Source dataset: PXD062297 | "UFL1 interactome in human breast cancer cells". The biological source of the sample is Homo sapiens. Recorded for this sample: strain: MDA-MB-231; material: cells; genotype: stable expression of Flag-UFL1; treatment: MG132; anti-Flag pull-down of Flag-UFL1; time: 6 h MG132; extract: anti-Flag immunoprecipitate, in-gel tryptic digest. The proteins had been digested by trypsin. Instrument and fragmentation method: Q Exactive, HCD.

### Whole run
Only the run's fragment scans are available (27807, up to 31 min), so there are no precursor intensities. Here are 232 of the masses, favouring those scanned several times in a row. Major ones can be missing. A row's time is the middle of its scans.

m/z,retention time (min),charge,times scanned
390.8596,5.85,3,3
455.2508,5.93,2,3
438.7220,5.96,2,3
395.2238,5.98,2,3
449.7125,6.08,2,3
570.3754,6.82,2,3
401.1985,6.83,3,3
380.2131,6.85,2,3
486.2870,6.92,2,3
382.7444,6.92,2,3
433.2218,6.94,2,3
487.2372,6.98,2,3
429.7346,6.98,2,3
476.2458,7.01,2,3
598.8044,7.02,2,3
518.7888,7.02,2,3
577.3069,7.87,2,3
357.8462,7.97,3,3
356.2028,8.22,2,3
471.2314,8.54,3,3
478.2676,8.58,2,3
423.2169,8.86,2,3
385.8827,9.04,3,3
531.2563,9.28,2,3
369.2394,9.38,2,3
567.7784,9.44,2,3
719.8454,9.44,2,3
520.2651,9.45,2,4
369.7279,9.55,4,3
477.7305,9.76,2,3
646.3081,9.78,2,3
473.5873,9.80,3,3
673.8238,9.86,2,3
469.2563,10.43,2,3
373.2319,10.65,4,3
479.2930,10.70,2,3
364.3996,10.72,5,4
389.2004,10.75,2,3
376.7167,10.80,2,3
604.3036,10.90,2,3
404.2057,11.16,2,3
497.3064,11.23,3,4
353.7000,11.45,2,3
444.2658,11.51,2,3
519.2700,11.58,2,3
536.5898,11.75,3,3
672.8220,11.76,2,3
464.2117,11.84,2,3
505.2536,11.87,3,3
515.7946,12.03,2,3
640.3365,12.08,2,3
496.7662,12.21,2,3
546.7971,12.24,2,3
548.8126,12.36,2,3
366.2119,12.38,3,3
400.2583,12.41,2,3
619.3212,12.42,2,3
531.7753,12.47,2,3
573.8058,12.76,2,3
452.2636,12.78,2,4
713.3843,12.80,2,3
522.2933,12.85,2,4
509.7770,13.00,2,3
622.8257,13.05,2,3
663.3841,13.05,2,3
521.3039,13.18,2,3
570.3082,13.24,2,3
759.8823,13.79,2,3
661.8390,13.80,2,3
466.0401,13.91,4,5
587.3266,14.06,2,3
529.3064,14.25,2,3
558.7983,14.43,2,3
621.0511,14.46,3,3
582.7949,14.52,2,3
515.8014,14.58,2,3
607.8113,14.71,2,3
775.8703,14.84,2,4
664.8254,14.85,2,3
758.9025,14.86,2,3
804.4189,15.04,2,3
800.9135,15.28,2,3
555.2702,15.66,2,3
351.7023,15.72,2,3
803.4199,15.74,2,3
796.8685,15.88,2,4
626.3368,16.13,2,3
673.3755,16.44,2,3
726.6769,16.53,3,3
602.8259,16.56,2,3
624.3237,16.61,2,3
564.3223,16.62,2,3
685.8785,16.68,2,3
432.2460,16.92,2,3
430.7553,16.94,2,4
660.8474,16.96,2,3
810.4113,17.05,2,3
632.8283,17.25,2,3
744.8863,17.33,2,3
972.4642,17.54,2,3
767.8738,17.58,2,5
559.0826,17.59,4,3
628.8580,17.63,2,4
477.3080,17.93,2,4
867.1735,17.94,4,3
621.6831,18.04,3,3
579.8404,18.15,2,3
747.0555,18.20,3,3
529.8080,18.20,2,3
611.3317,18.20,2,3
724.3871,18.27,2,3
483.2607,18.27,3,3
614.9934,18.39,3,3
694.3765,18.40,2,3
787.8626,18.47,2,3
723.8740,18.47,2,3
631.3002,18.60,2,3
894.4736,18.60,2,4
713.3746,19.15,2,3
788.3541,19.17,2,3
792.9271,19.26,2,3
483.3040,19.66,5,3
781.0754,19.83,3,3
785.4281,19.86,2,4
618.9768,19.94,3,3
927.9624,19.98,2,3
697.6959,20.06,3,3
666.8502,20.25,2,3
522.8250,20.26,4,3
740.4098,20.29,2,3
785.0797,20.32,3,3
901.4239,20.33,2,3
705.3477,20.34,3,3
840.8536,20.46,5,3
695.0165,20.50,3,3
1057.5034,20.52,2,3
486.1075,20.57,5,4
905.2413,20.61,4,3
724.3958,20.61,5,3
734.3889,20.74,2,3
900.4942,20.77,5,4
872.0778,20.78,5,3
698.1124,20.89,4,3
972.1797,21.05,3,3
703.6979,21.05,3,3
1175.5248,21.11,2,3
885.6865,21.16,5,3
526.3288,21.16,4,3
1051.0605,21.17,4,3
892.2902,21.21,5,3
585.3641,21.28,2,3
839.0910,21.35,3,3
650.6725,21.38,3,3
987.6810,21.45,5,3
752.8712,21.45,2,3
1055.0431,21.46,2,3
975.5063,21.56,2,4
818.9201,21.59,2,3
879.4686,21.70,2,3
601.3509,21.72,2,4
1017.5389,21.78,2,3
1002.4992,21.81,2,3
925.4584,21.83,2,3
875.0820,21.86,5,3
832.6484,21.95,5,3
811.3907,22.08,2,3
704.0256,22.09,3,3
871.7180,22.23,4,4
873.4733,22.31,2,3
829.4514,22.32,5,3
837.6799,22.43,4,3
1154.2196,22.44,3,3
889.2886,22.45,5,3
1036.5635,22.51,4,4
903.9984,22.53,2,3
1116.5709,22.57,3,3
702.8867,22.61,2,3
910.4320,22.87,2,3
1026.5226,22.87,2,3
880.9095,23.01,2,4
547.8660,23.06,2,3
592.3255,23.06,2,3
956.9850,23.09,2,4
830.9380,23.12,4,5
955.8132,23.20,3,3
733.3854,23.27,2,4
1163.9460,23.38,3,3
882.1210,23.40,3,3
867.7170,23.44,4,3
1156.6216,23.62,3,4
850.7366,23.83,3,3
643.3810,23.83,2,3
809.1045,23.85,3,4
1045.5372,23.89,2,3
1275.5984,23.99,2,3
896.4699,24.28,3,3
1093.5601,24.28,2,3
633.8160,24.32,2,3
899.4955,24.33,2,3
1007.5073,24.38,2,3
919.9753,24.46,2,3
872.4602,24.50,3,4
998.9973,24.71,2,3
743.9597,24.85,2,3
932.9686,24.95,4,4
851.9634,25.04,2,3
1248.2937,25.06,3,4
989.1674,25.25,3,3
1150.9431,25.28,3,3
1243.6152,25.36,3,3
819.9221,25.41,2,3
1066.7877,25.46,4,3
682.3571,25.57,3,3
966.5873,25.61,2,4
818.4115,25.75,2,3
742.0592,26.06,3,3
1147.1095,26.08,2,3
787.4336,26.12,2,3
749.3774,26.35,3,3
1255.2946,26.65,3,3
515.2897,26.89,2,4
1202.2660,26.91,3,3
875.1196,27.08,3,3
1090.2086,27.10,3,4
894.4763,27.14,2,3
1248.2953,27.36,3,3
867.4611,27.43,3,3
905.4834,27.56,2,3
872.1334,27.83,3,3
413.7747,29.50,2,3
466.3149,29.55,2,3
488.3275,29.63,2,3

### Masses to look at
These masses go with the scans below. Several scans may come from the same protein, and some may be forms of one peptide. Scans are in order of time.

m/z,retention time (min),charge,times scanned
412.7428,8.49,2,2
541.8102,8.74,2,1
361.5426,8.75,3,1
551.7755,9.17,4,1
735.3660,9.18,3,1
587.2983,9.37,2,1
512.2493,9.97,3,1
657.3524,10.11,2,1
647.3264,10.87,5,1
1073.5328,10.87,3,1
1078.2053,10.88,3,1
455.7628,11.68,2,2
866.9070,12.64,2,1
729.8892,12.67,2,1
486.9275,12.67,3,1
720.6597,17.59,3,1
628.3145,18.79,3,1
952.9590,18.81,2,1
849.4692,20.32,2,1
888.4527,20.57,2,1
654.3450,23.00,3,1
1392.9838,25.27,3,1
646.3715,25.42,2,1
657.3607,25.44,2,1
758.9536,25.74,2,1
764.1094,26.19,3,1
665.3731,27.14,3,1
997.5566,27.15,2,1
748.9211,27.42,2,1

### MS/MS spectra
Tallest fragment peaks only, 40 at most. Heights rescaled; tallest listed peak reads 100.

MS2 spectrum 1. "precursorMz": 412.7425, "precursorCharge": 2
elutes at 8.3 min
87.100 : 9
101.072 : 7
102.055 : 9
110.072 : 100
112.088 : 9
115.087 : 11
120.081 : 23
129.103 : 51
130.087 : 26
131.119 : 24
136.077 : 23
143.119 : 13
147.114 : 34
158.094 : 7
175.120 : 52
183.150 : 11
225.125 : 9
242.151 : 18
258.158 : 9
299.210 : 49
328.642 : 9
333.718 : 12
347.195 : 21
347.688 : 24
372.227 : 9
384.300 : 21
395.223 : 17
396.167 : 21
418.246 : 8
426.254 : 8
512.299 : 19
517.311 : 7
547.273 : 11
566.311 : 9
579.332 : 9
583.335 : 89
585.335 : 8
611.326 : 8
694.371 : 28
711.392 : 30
What it could be:
1) IQASLHR - 98%
From: Protein ecdysoneless homolog (ECD, O95905)
Ion assignments: 101.072: imm(Q), 110.072: imm(H), 112.088: imm(R-NH3), 158.094: y1-NH3, 175.120: y1, 225.125: b2-NH3, 242.151: b2, 347.195: y6-H2O²⁺, 347.688: y6-NH3²⁺, 512.299: y4, 566.311: y5-NH3, 583.335: y5, 694.371: y6-NH3, 711.392: y6

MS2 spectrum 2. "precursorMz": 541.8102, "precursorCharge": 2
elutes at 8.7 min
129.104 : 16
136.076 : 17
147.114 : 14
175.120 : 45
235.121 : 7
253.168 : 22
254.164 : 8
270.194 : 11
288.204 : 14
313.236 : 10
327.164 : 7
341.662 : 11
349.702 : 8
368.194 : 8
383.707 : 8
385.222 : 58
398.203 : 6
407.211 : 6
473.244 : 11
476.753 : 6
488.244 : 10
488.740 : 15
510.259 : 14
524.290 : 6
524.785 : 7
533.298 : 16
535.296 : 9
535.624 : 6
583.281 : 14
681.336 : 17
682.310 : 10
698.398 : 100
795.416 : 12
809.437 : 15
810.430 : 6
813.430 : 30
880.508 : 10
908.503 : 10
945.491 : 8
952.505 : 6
What it could be:
1) LRDPAQQVR - 99%
From: Condensin complex subunit 1 (NCAPD2, Q15021)
Ion assignments: 175.120: y1, 253.168: b2-NH3, 270.194: b2, 349.702: y6²⁺, 368.194: b3-NH3, 385.222: b3, 407.211: y7²⁺, 476.753: y8-NH3²⁺, 524.290: int PAQQV, 533.298: precursor-NH3²⁺, 535.296: b5-H2O, 698.398: y6, 795.416: y7-H2O, 809.437: b7, 813.430: y7, 880.508: a8, 908.503: b8, 952.505: y8-NH3

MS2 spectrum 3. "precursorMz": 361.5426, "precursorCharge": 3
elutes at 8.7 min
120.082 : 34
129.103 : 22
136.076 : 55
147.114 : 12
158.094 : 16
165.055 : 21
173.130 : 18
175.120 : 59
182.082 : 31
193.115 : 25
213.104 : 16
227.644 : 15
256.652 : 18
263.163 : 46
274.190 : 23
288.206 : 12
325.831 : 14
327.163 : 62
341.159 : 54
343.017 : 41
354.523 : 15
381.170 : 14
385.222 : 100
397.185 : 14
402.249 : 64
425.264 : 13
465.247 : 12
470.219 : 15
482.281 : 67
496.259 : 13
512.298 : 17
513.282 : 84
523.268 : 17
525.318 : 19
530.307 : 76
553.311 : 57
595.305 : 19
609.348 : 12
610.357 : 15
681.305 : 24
What it could be:
1) LRDPAQQVR - 99%
From: Condensin complex subunit 1 (NCAPD2, Q15021)
Ion assignments: 158.094: y1-NH3, 175.120: y1, 193.115: b3²⁺, 274.190: y2, 385.222: b3, 402.249: y3, 465.247: b4-NH3, 482.281: b4, 513.282: y4-NH3, 525.318: a5, 530.307: y4, 553.311: b5
Likely also present: HFNAPSHIR/3 at m/z 360.19, with 288.206: y2, 425.264: y3, 470.219: b4, 512.298: y4, 609.348: y5

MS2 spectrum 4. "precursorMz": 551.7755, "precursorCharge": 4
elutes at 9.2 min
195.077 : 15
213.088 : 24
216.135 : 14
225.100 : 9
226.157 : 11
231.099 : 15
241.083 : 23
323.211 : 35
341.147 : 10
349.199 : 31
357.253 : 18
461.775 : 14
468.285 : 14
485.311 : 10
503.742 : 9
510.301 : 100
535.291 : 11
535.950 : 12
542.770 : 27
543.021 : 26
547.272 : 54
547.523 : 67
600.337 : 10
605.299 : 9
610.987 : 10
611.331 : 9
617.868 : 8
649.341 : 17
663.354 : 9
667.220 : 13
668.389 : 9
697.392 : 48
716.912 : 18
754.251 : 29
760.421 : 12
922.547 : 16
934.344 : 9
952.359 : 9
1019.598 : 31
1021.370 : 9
What it could be:
1) EEDC(pam)HSPTSKPPKPDQPLK - 70%
From: Eukaryotic translation initiation factor 4B (EIF4B, P23588), if the peptide is right
Ion assignments: 213.088: int PD, 216.135: int SK, 225.100: int HS, 226.157: int KP, 231.099: a2, 241.083: b2-H2O, 323.211: int KPP, 341.147: int PDQ, 349.199: y6²⁺, 357.253: y3, 461.775: y8²⁺, 468.285: y4-NH3, 485.311: y4, 510.301: y9²⁺, 535.291: int PPKPD, 547.272: precursor-H2O⁴⁺, 547.523: precursor-NH3⁴⁺, 600.337: y5, 610.987: y16³⁺, 617.868: y11²⁺, 649.341: y17³⁺, 663.354: int PPKPDQ, 667.220: b5-H2O, 668.389: y12²⁺, 697.392: y6, 716.912: y13²⁺, 754.251: b6-H2O, 760.421: y14²⁺, 922.547: y8, 952.359: b8-H2O, 1019.598: y9

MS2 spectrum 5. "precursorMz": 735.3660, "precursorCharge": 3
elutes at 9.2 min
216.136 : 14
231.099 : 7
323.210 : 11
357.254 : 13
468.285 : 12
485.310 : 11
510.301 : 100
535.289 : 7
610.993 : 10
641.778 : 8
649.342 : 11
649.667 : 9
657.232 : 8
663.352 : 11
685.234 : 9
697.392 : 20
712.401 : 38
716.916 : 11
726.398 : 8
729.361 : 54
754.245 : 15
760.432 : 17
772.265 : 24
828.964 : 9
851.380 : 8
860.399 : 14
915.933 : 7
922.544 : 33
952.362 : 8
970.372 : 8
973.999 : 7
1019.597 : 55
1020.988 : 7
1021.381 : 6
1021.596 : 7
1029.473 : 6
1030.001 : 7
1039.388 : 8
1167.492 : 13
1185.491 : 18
What it could be: no peptide assigned

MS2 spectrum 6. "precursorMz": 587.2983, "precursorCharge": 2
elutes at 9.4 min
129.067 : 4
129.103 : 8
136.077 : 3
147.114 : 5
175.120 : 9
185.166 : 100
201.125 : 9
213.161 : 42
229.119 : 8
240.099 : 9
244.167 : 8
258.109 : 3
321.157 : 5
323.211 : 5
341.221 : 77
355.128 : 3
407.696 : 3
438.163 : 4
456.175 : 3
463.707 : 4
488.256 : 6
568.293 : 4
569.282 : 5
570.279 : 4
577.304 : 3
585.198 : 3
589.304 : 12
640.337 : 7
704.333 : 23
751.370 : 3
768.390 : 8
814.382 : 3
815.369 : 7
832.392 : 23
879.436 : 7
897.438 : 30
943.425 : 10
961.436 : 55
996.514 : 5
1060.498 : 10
What it could be:
1) IVEQDTM(ox)PPK - 99%
From: ATP-dependent RNA helicase DDX3X (DDX3X, O00571) (or a close relative)
Ion assignments: 129.103: y1-H2O, 147.114: y1, 185.166: a2, 201.125: int VE-CO, 213.161: b2, 229.119: int VE, 240.099: int EQ-H2O, 244.167: y2, 258.109: int EQ, 323.211: y3-H2O, 341.221: y3, 407.696: y7-H2O²⁺, 488.256: y4, 589.304: y5, 640.337: y6-CH4SO, 704.333: y6, 768.390: y7-CH4SO, 814.382: y7-H2O, 815.369: b7-H2O, 832.392: y7, 897.438: y8-CH4SO, 943.425: y8-H2O, 961.436: y8, 1060.498: y9

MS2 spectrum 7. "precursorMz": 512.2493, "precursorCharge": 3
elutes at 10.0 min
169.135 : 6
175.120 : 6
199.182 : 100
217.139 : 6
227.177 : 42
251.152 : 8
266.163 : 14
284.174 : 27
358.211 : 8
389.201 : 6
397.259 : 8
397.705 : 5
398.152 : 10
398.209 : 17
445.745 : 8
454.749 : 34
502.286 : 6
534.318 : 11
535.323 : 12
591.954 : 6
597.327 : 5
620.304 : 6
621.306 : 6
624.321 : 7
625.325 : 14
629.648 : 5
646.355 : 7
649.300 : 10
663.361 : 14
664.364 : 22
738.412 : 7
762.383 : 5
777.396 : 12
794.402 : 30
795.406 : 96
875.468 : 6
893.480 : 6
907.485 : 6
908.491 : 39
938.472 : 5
What it could be: unknown
Seems to contain ions of: ILMEHIHK/2 at m/z 510.79, with 227.177: b2, 284.174: y2, 534.318: y4, 624.321: b5, 663.361: y5, 794.402: y6, 907.485: y7

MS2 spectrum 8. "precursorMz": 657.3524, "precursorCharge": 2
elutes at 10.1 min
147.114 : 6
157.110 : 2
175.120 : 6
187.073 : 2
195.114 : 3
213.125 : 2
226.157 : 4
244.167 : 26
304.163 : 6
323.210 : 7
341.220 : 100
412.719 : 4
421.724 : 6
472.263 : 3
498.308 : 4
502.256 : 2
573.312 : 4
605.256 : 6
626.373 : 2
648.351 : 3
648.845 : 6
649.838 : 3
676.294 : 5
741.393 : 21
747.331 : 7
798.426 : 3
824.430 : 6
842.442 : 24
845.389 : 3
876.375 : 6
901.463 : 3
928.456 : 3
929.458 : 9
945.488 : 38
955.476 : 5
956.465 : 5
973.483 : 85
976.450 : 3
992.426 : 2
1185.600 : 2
Against scan 6, the neutral mass is about 140.11 Da heavier. The peaks in common include that scan's y1, y2 and y3.
What it could be:
1) RIVEQDTMPPK - 99%
From: ATP-dependent RNA helicase DDX3X (DDX3X, O00571) (or a close relative)
Ion assignments: 147.114: y1, 195.114: int PP, 226.157: y2-H2O, 244.167: y2, 323.210: y3-H2O, 341.220: y3, 412.719: b7-H2O²⁺, 421.724: b7²⁺, 472.263: y4, 498.308: b4, 573.312: y5, 648.351: precursor-H2O²⁺, 648.845: precursor-NH3²⁺, 741.393: b6, 824.430: b7-H2O, 842.442: b7, 945.488: a8, 955.476: b8-H2O, 956.465: b8-NH3, 973.483: b8

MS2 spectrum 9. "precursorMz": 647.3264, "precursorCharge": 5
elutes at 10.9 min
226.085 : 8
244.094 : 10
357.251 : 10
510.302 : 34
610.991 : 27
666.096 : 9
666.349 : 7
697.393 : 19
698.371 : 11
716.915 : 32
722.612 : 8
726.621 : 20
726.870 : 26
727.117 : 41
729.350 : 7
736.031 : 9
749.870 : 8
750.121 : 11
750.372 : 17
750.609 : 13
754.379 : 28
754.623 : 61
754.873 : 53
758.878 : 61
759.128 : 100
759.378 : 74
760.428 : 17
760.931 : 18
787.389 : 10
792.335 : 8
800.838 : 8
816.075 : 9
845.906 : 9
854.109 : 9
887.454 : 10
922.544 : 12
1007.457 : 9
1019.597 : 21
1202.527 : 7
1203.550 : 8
What it could be:
1) SLENETLNKEED(me)C(cam)HSPTSKPPKPDQPLK - 10%
2) SLENETLNKE(me)EDC(cam)HSPTSKPPKPDQPLK - 10%
3) SLENETLNKEE(me)DC(cam)HSPTSKPPKPDQPLK - 10%
4) SLENETLNK(me)EEDC(cam)HSPTSKPPKPDQPLK - 5%
The doubt is over which residue is modified.
From: Eukaryotic translation initiation factor 4B (EIF4B, P23588), if the peptide is right
Ion assignments (top candidate): 357.251: y3, 510.302: y9²⁺, 697.393: y6, 716.915: y13²⁺, 760.428: y14²⁺, 760.931: y14²⁺ iso1, 787.389: b7, 816.075: y21³⁺, 887.454: y23³⁺, 922.544: y8, 1019.597: y9

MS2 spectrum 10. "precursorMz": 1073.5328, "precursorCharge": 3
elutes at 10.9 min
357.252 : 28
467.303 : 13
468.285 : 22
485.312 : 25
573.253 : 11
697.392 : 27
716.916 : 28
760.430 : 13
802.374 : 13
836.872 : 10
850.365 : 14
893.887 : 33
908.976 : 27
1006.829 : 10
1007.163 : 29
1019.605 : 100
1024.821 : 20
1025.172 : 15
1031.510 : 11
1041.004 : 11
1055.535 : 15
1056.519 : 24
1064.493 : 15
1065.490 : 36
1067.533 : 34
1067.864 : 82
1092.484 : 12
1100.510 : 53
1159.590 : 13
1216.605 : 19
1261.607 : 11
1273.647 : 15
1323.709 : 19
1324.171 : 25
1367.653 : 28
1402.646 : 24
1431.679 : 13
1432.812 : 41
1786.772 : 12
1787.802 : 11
What it could be:
1) SLENETLNKEEDC(cam)HSPTSKPPKPDQPLK - 90%
From: Eukaryotic translation initiation factor 4B (EIF4B, P23588)
Ion assignments: 357.252: y3, 467.303: y4-H2O, 468.285: y4-NH3, 485.312: y4, 573.253: b5, 697.392: y6, 716.916: y13²⁺, 760.430: y14²⁺, 850.365: b14²⁺, 893.887: b15²⁺, 908.976: y16²⁺, 1006.829: y26³⁺, 1007.163: y26³⁺ iso1, 1019.605: y9, 1067.533: precursor-H2O³⁺, 1067.864: precursor-NH3³⁺, 1100.510: b19²⁺, 1159.590: y20²⁺, 1216.605: y21²⁺, 1261.607: b22²⁺, 1367.653: b24²⁺, 1402.646: b12, 1431.679: b25²⁺, 1432.812: y13, 1786.772: b15

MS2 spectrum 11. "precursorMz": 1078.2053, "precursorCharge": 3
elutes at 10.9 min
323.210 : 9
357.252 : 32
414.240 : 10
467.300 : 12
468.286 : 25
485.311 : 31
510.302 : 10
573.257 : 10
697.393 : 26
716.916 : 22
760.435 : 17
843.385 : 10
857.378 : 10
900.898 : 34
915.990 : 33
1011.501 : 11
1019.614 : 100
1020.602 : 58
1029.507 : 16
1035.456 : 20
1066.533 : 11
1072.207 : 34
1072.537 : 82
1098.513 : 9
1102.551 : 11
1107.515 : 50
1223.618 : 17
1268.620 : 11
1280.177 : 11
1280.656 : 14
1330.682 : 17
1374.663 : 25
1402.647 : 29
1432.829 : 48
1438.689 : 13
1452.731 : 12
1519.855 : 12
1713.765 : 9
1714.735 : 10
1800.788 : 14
What it could be:
1) SLENETLNKEEDC(pam)HSPTSKPPKPDQPLK - 40%
From: Eukaryotic translation initiation factor 4B (EIF4B, P23588), if the peptide is right
Ion assignments: 323.210: int KPP, 357.252: y3, 414.240: int PTSK, 467.300: y4-H2O, 468.286: y4-NH3, 485.311: y4, 510.302: y9²⁺, 573.257: b5, 697.393: y6, 716.916: y13²⁺, 760.435: y14²⁺, 857.378: b14²⁺, 900.898: b15²⁺, 915.990: y16²⁺, 1011.501: y26³⁺, 1019.614: y9, 1029.507: y18-NH3²⁺, 1072.207: precursor-H2O³⁺, 1072.537: precursor-NH3³⁺, 1098.513: b19-H2O²⁺, 1102.551: y19²⁺, 1107.515: b19²⁺, 1223.618: y21²⁺, 1268.620: b22²⁺, 1280.177: y22²⁺, 1330.682: y23²⁺, 1374.663: b24²⁺, 1402.647: b12, 1432.829: y13, 1438.689: b25²⁺, 1519.855: y14, 1713.765: b14, 1800.788: b15

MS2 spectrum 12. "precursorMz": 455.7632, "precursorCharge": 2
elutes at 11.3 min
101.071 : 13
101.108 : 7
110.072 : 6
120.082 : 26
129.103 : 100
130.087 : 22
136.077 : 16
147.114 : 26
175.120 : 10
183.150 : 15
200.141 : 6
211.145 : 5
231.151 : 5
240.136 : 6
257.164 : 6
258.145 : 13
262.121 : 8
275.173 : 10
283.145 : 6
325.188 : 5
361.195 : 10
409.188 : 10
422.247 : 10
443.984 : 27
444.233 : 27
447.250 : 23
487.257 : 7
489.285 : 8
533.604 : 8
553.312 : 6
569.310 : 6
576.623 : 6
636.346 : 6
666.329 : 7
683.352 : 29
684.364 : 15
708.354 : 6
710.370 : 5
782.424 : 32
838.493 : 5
What it could be:
1) KVNQFFK - 98%
From: Dedicator of cytokinesis protein 2 (DOCK2, Q92608)
Ion assignments: 101.071: imm(Q), 101.108: a1, 120.082: imm(F), 129.103: y1-H2O, 130.087: y1-NH3, 147.114: y1, 211.145: b2-NH3, 325.188: b3-NH3, 447.250: precursor-NH3²⁺, 569.310: y4, 666.329: y5-NH3, 683.352: y5, 782.424: y6

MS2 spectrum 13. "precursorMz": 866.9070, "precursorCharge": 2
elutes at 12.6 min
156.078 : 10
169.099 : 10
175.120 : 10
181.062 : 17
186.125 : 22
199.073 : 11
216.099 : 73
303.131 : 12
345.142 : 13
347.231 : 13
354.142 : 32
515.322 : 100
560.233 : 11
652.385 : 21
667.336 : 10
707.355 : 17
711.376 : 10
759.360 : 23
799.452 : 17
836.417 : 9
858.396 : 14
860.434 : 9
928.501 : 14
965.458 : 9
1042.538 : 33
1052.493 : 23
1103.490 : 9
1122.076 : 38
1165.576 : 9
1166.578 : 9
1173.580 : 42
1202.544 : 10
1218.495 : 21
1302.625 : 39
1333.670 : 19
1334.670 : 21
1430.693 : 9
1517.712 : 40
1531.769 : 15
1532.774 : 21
What it could be:
1) NTSQDREREVDNNR - 90%
From: Huntingtin-interacting protein M (H2AP, O75409)
Ion assignments: 175.120: y1, 199.073: b2-NH3, 216.099: b2, 303.131: b3, 759.360: y12²⁺, 858.396: precursor-NH3²⁺, 1302.625: y10, 1430.693: y11, 1517.712: y12

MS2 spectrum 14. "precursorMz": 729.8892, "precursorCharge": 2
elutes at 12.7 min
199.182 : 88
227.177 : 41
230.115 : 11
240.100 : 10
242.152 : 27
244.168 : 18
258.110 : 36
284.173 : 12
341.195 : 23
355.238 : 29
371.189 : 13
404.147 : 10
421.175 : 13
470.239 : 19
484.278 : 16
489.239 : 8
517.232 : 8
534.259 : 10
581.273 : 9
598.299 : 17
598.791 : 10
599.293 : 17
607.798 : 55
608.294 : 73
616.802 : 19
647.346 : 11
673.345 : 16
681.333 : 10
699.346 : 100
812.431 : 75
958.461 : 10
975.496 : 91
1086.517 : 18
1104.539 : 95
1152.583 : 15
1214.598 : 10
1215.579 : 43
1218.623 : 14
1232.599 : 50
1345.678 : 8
What it could be:
1) ILQEYITQEGHK - 99%
From: AP-1 complex subunit mu-1 (AP1M1, Q9BXS5)
Ion assignments: 199.182: a2, 227.177: b2, 230.115: int TQ, 240.100: int QE-H2O, 242.152: int LQ, 258.110: int QE, 284.173: y2, 341.195: y3, 355.238: b3, 421.175: int QEY, 470.239: y4, 484.278: b4, 534.259: int LQEY, 581.273: y5-NH3, 598.299: y5, 607.798: y10-H2O²⁺, 608.294: y10-NH3²⁺, 616.802: y10²⁺, 647.346: b5, 673.345: y11²⁺, 681.333: y6-H2O, 699.346: y6, 812.431: y7, 958.461: y8-NH3, 975.496: y8, 1104.539: y9, 1214.598: y10-H2O, 1215.579: y10-NH3, 1232.599: y10, 1345.678: y11

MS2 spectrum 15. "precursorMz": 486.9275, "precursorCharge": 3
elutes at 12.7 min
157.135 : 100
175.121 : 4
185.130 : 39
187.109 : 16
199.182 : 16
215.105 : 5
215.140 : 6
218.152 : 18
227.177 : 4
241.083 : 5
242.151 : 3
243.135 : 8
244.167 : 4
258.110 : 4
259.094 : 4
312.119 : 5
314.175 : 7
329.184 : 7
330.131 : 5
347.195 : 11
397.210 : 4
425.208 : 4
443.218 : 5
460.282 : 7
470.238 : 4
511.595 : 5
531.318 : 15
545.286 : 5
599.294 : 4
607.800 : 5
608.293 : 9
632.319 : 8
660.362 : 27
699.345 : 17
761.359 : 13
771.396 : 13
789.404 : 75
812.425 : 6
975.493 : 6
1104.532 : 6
Same neutral mass as scan 14, in a different charge state and at about the same time. Recurring here: that scan's b2, y4, y6, y7, y8 and y9.
What it could be:
1) ILQEYITQEGHK - 90%
From: AP-1 complex subunit mu-1 (AP1M1, Q9BXS5)
Ion assignments: 199.182: a2, 227.177: b2, 470.238: y4, 607.800: y10-H2O²⁺, 608.293: y10-NH3²⁺, 699.345: y6, 812.425: y7, 975.493: y8, 1104.532: y9

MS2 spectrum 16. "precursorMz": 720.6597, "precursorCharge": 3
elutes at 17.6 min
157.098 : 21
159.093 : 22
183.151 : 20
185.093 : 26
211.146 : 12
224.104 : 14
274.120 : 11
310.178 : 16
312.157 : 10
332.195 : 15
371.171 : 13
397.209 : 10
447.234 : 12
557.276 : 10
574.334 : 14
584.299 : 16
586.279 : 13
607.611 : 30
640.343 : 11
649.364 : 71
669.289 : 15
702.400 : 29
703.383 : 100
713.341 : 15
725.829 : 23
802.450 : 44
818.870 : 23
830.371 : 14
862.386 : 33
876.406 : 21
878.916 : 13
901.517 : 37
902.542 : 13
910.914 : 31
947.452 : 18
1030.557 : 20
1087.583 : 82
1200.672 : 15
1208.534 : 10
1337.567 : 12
What it could be:
1) (pyro)-QEVPSWLENM(ox)AYEHHYK - 99%
From: ATP-dependent RNA helicase DDX3X (DDX3X, O00571) (or a close relative)
Ion assignments: 159.093: imm(W), 310.178: y2, 312.157: a3, 371.171: int PSW, 447.234: y3, 584.299: y4, 607.611: y14³⁺, 669.289: y10²⁺, 713.341: y5, 725.829: y11²⁺, 818.870: y12²⁺, 862.386: y13²⁺, 876.406: y6, 878.916: y14-CH4SO²⁺, 910.914: y14²⁺, 947.452: y7, 1208.534: y9, 1337.567: y10
Likely also present: GSPLGEVVEQGITR/2 at m/z 721.39, with 574.334: y5, 703.383: y6, 802.450: y7, 901.517: y8, 1030.557: y9, 1087.583: y10, 1200.672: y11

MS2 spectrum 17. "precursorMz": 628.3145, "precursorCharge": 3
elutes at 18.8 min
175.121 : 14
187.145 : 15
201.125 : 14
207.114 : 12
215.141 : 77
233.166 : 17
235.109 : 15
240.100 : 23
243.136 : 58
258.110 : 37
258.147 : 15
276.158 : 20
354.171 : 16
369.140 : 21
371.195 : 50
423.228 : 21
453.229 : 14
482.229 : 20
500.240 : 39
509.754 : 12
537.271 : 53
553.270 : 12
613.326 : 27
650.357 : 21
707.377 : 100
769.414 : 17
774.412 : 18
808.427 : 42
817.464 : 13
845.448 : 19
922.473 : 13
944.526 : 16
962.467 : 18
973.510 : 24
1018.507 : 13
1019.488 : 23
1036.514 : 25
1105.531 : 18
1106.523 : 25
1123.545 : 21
What it could be:
1) LEQELFSGGNTGINFEK - 99%
From: ATP-dependent RNA helicase DDX3X (DDX3X, O00571) (or a close relative)
Ion assignments: 207.114: int FS-CO, 215.141: a2, 235.109: int FS, 240.100: int EQ-H2O, 243.136: b2, 258.110: int EQ, 258.147: y2-H2O, 276.158: y2, 354.171: b3-NH3, 371.195: b3, 423.228: y3, 453.229: y8-NH3²⁺, 482.229: b4-H2O, 500.240: b4, 509.754: y10-H2O²⁺, 537.271: y4, 553.270: y11-H2O²⁺, 613.326: b5, 650.357: y5, 707.377: y6, 808.427: y7, 922.473: y8, 962.467: y9-NH3, 1018.507: y10-H2O, 1019.488: y10-NH3, 1036.514: y10, 1105.531: y11-H2O, 1106.523: y11-NH3, 1123.545: y11

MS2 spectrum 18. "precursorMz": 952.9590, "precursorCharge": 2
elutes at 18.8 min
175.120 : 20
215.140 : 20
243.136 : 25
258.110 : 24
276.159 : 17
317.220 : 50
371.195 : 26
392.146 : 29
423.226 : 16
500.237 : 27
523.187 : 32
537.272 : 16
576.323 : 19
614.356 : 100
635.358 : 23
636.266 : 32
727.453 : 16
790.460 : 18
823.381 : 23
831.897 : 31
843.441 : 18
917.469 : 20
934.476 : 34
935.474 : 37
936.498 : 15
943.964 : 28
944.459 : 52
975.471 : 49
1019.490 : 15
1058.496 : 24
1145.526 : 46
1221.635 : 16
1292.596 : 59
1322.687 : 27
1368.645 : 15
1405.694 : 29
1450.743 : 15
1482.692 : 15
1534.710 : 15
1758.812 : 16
What it could be: no peptide assigned

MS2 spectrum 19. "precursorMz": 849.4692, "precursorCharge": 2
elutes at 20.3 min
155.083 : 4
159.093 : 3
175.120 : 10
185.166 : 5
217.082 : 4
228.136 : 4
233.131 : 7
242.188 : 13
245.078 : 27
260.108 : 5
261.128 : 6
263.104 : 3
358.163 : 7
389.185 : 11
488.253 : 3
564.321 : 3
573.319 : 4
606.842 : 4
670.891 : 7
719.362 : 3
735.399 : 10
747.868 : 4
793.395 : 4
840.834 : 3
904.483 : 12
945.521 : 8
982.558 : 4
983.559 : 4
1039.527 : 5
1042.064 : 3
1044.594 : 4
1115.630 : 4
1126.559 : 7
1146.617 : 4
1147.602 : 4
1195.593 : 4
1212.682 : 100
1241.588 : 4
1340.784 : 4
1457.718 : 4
What it could be:
1) DELKPAVTQLLWER - 99%
From: Condensin complex subunit 1 (NCAPD2, Q15021)
Ion assignments: 159.093: imm(W), 175.120: y1, 217.082: a2, 242.188: int LK, 245.078: b2, 358.163: b3, 606.842: y10²⁺, 670.891: y11²⁺, 945.521: y7, 1044.594: y8, 1115.630: y9, 1212.682: y10, 1340.784: y11

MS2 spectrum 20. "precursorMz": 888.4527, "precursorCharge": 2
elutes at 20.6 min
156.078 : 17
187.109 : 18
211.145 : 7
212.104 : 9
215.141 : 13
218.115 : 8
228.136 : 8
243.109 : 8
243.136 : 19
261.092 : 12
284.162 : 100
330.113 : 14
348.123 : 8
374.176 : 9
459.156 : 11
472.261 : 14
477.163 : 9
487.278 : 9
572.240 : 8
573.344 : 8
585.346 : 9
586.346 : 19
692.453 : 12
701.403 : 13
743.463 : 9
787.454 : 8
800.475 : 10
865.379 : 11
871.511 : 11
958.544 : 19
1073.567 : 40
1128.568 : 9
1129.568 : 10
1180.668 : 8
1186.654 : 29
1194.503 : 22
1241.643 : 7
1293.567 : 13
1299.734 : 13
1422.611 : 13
What it could be:
1) ESMELLDSAVQNLQAK - 99%
From: Cytochrome P450 1B1 (CYP1B1, Q16678)
Ion assignments: 330.113: b3-H2O, 348.123: b3, 374.176: int MEL, 459.156: b4-H2O, 477.163: b4, 572.240: b5-H2O, 573.344: y5, 701.403: y6, 800.475: y7, 871.511: y8, 958.544: y9, 1073.567: y10, 1186.654: y11, 1299.734: y12

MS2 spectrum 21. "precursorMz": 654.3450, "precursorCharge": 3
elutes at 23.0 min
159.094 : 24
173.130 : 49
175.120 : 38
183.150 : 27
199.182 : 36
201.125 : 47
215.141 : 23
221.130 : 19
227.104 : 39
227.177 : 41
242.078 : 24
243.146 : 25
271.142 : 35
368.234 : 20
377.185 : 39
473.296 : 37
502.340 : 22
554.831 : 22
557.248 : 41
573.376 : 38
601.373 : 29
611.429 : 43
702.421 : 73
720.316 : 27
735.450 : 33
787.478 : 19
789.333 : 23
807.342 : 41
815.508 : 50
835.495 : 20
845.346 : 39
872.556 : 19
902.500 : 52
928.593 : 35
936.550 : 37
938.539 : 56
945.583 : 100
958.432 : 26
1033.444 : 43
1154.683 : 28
What it could be:
1) HGSGAFYSPELLEALTLR - 99%
From: Protein KTI12 homolog (KTI12, Q96EK9)
Ion assignments: 175.120: y1, 502.340: y4, 557.248: b6, 573.376: y5, 702.421: y6, 720.316: b7, 789.333: b8-H2O, 807.342: b8, 815.508: y7, 928.593: y8, 1033.444: b10, 1154.683: y10
Likely also present: GHYTEGAELVDSVLDVVR/3 at m/z 653.67, with 601.373: y5, 787.478: y7, 845.346: b8, 902.500: y8, 958.432: b9

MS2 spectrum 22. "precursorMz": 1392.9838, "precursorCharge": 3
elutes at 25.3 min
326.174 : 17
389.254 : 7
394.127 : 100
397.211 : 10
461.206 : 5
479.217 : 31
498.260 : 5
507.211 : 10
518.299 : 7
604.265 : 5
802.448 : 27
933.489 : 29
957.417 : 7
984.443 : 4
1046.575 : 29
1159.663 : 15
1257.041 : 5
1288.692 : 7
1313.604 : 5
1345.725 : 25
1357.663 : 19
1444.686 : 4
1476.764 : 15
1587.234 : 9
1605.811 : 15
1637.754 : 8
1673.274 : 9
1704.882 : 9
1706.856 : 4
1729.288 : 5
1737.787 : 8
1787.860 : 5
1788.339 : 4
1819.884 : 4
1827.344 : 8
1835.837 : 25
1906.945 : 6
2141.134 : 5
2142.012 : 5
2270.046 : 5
What it could be:
1) YDDIPVEATGNNC(pam)PPHIESFSDVEMGEIIMGNIELTR - 85%
From: ATP-dependent RNA helicase DDX3X (DDX3X, O00571)
Ion assignments: 326.174: int DIP, 389.254: y3, 394.127: b3, 397.211: int PVEA, 479.217: a4, 498.260: int PVEAT, 507.211: b4, 518.299: y4, 604.265: b5, 802.448: y7, 933.489: y8, 1046.575: y9, 1159.663: y10, 1288.692: y11, 1345.725: y12, 1357.663: y24²⁺, 1444.686: y25²⁺, 1476.764: y13, 1587.234: y28²⁺, 1605.811: y14, 1637.754: y29²⁺, 1673.274: y30²⁺, 1704.882: y15, 1729.288: y31-NH3²⁺, 1737.787: y31²⁺, 1819.884: y16, 1827.344: y33-NH3²⁺, 1835.837: y33²⁺, 1906.945: y17, 2270.046: y20

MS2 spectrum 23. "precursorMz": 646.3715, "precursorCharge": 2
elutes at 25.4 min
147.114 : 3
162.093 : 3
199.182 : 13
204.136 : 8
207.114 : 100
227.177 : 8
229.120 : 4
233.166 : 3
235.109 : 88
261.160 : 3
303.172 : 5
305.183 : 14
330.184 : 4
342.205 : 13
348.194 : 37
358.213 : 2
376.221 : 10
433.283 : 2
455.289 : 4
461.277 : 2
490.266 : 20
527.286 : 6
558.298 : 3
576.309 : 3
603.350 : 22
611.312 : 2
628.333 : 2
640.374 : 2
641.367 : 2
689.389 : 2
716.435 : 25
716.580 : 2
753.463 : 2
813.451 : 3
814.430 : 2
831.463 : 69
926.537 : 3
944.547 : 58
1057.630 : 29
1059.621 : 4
What it could be:
1) SFLLDLLNATGK - 99%
From: ATP-dependent RNA helicase DDX3X (DDX3X, O00571)
Ion assignments: 147.114: y1, 199.182: int LL-CO, 204.136: y2, 207.114: a2, 227.177: int LL, 229.120: int LD, 233.166: int FL-CO, 235.109: b2, 261.160: int FL, 305.183: y3, 330.184: b3-H2O, 342.205: int LLD, 348.194: b3, 358.213: y4-H2O, 376.221: y4, 433.283: a4, 455.289: int LLDL, 461.277: b4, 490.266: y5, 558.298: b5-H2O, 576.309: b5, 603.350: y6, 689.389: b6, 716.435: y7, 813.451: y8-H2O, 814.430: y8-NH3, 831.463: y8, 926.537: y9-H2O, 944.547: y9, 1057.630: y10

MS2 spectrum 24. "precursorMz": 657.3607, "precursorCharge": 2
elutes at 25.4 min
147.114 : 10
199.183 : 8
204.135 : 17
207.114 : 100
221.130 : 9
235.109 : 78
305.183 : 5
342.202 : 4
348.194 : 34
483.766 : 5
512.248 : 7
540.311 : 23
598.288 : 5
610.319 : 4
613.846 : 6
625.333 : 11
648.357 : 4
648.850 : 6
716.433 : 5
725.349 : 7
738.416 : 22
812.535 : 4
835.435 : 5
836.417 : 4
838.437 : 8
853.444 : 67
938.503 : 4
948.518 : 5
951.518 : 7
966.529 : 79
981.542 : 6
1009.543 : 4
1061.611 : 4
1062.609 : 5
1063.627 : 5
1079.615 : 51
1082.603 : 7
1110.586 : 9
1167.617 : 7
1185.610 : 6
Against scan 23, this peptide measures about 21.98 Da heavier. The peaks in common include that scan's b2, b3, y1, y2, y3 and y7. Moved by the same mass: scan 23's b5 to 598.288, y8 to 853.444, y9 to 966.529, y10 to 1079.615.
What it could be:
1) SFLLDLLNATGK and a sodium ion in place of a proton (+21.982 Da), position not fixed by the fragments - 90%
From: ATP-dependent RNA helicase DDX3X (DDX3X, O00571)
Ion assignments: 147.114: y1, 204.135: y2, 207.114: a2, 235.109: b2, 305.183: y3, 348.194: b3, 483.766: y9²⁺, 540.311: y10²⁺, 598.288: b5, 613.846: y11²⁺, 648.357: precursor-H2O²⁺, 648.850: precursor-NH3²⁺, 716.433: y7, 835.435: y8-H2O, 836.417: y8-NH3, 853.444: y8, 938.503: b8, 948.518: y9-H2O, 966.529: y9, 981.542: a9, 1009.543: b9, 1061.611: y10-H2O, 1062.609: y10-H2O iso1, 1079.615: y10, 1110.586: b10, 1167.617: b11

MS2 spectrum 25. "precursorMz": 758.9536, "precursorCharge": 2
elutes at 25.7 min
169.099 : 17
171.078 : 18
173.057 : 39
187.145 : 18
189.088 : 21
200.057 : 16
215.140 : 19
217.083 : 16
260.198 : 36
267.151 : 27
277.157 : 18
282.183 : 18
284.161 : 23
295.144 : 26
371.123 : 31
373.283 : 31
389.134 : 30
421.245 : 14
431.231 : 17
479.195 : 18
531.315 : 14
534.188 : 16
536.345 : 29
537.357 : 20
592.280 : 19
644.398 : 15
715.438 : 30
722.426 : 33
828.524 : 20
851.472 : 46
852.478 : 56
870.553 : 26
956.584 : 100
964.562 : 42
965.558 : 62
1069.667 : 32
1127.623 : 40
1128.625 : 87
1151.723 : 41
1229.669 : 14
What it could be:
1) FFAPALISVSLPVR - 60%
From: Centromere protein I (CENPI, Q92674), if the peptide is right
Ion assignments: 267.151: a2, 295.144: b2, 870.553: y8, 1128.625: b11-H2O, 1151.723: y11

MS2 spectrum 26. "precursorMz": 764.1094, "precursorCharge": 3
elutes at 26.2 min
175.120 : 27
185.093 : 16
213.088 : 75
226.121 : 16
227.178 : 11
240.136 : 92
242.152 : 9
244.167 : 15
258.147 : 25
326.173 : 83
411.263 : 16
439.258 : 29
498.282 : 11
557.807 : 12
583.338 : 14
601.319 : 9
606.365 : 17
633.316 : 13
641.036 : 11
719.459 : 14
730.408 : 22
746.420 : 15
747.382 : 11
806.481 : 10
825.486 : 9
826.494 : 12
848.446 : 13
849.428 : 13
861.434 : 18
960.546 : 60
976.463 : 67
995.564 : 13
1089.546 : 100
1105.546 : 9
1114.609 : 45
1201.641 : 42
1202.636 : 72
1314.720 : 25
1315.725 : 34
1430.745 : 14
What it could be:
1) GTVLPQGPLLLSPSSLFSALHR - 90%
From: Phosphatidate phosphatase LPIN1 (LPIN1, Q14693)
Ion assignments: 175.120: y1, 240.136: b3-H2O, 258.147: b3, 411.263: int TVLP, 557.807: y10²⁺, 583.338: y5, 601.319: y11²⁺, 606.365: int PQGPLL, 730.408: y6, 825.486: y7-H2O, 960.546: y18²⁺, 1114.609: y10, 1201.641: y11, 1314.720: y12, 1315.725: y12 iso1

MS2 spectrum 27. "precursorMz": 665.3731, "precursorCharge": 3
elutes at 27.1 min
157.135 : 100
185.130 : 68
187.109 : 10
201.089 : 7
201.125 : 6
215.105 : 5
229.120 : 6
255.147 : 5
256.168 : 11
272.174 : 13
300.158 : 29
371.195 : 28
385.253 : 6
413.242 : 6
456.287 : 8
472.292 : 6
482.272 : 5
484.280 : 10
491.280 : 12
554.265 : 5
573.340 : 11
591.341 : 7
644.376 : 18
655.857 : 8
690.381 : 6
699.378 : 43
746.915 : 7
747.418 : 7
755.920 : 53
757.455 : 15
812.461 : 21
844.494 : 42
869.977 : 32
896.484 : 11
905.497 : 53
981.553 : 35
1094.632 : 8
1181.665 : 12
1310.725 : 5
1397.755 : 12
What it could be:
1) ALADILSESLHSLATSLPR - 99%
From: TELO2-interacting protein 1 homolog (TTI1, O43156)
Ion assignments: 157.135: a2, 185.130: b2, 201.125: int LS, 229.120: int DI, 255.147: y2-NH3, 256.168: b3, 272.174: y2, 300.158: int LAD, 371.195: b4, 385.253: y3, 413.242: int LADI, 456.287: a5, 472.292: y4, 482.272: y9-H2O²⁺, 484.280: b5, 491.280: y9²⁺, 573.340: y5, 591.341: y11²⁺, 644.376: y6, 655.857: y12²⁺, 699.378: y13²⁺, 746.915: y14-H2O²⁺, 747.418: y14-H2O²⁺ iso1, 755.920: y14²⁺, 757.455: y7, 812.461: y15²⁺, 844.494: y8, 869.977: y16²⁺, 896.484: y17-H2O²⁺, 905.497: y17²⁺, 981.553: y9, 1094.632: y10, 1181.665: y11, 1310.725: y12, 1397.755: y13

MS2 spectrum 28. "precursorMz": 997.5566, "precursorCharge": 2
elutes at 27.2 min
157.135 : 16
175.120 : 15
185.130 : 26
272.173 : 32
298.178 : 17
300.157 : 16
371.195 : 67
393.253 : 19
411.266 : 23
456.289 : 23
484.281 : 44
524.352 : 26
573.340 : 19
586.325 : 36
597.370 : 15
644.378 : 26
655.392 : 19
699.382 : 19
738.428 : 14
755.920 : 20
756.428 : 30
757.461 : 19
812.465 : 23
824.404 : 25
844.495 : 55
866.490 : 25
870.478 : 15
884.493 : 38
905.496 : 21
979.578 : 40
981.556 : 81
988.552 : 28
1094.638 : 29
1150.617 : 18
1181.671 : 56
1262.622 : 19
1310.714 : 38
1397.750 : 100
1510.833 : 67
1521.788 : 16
Same neutral mass as scan 27, at another charge and at about the same time. Recurring here: scan 27's y10, y11, y12, y13, y13²⁺, y14²⁺, y15²⁺ and y17²⁺.
What it could be:
1) ALADILSESLHSLATSLPR - 99%
From: TELO2-interacting protein 1 homolog (TTI1, O43156)
Ion assignments: 157.135: a2, 175.120: y1, 185.130: b2, 272.173: y2, 298.178: int SLP, 300.157: int LAD, 371.195: b4, 456.289: a5, 484.281: b5, 573.340: y5, 597.370: b6, 644.378: y6, 699.382: y13²⁺, 755.920: y14²⁺, 756.428: y14²⁺ iso1, 757.461: y7, 812.465: y15²⁺, 844.495: y8, 905.496: y17²⁺, 981.556: y9, 988.552: precursor-H2O²⁺, 1094.638: y10, 1150.617: b11, 1181.671: y11, 1310.714: y12, 1397.750: y13, 1510.833: y14

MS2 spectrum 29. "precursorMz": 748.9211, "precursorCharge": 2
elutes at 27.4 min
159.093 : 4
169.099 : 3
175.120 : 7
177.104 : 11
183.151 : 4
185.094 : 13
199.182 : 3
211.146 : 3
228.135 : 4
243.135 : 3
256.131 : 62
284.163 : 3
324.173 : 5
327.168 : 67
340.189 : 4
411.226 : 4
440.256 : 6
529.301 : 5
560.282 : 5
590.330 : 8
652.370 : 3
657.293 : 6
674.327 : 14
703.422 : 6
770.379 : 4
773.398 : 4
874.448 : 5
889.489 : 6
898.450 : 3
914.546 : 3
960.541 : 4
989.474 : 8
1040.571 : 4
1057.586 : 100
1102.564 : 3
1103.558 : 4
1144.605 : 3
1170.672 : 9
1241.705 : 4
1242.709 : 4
What it could be:
1) (ac)-AAAALPAWLSLQSR - 99%
From: Small ribosomal subunit protein mS35 (MRPS35, P82673)
Ion assignments: 159.093: imm(W), 169.099: int PA, 175.120: y1, 183.151: int LP-CO, 185.094: b2, 211.146: int LP, 228.135: a3, 256.131: b3, 327.168: b4, 440.256: b5, 529.301: y9²⁺, 590.330: y5, 703.422: y6, 889.489: y7, 960.541: y8, 1057.586: y9, 1170.672: y10, 1241.705: y11, 1242.709: y11 iso1

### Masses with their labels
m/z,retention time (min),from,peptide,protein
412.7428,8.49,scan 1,IQASLHR,ECD
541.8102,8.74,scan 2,LRDPAQQVR,NCAPD2
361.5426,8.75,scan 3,LRDPAQQVR,NCAPD2
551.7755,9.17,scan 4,EEDC(pam)HSPTSKPPKPDQPLK (uncertain),"EIF4B, if the peptide is right"
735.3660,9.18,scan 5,not assigned,-
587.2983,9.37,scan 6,IVEQDTM(ox)PPK,DDX3X (or a close relative)
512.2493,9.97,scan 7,not assigned,-
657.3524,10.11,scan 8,RIVEQDTMPPK,DDX3X (or a close relative)
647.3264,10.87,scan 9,SLENETLNKEED(me)C(cam)HSPTSKPPKPDQPLK (only a guess),"EIF4B, if the peptide is right"
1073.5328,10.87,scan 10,SLENETLNKEEDC(cam)HSPTSKPPKPDQPLK,EIF4B
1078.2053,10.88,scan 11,SLENETLNKEEDC(pam)HSPTSKPPKPDQPLK (only a guess),"EIF4B, if the peptide is right"
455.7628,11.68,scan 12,KVNQFFK,DOCK2
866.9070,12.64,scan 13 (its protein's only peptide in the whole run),NTSQDREREVDNNR,H2AP (rests on one peptide)
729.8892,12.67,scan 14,ILQEYITQEGHK,AP1M1
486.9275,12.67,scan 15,ILQEYITQEGHK,AP1M1
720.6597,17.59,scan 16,(pyro)-QEVPSWLENM(ox)AYEHHYK,DDX3X (or a close relative)
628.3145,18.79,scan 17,LEQELFSGGNTGINFEK,DDX3X (or a close relative)
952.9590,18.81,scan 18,not assigned,-
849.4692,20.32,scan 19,DELKPAVTQLLWER,NCAPD2
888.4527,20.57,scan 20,ESMELLDSAVQNLQAK,CYP1B1
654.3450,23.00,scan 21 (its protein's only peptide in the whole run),HGSGAFYSPELLEALTLR,KTI12 (rests on one peptide)
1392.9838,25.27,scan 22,YDDIPVEATGNNC(pam)PPHIESFSDVEMGEIIMGNIELTR,DDX3X
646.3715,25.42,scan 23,SFLLDLLNATGK,DDX3X
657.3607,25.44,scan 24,SFLLDLLNATGK + a sodium ion in place of a proton (+21.982 Da) (site open),DDX3X
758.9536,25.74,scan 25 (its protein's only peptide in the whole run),FFAPALISVSLPVR (uncertain),"CENPI, if the peptide is right (rests on one peptide)"
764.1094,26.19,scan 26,GTVLPQGPLLLSPSSLFSALHR,LPIN1
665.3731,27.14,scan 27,ALADILSESLHSLATSLPR,TTI1
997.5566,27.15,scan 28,ALADILSESLHSLATSLPR,TTI1
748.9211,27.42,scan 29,(ac)-AAAALPAWLSLQSR,MRPS35

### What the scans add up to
- Scans 2, 3 and 19: 2 peptides of Condensin complex subunit 1 (NCAPD2, Q15021). These scans cover residues 746-759 and 1101-1109 of its 1401 residues.
- Scans 6, 8, 16, 17, 22, 23 and 24: 6 peptides of ATP-dependent RNA helicase DDX3X (DDX3X, O00571). These scans cover residues 146-199, 363-373, 429-440 and 565-581 of its 662 residues. 4 of the peptides could also come from a close relative.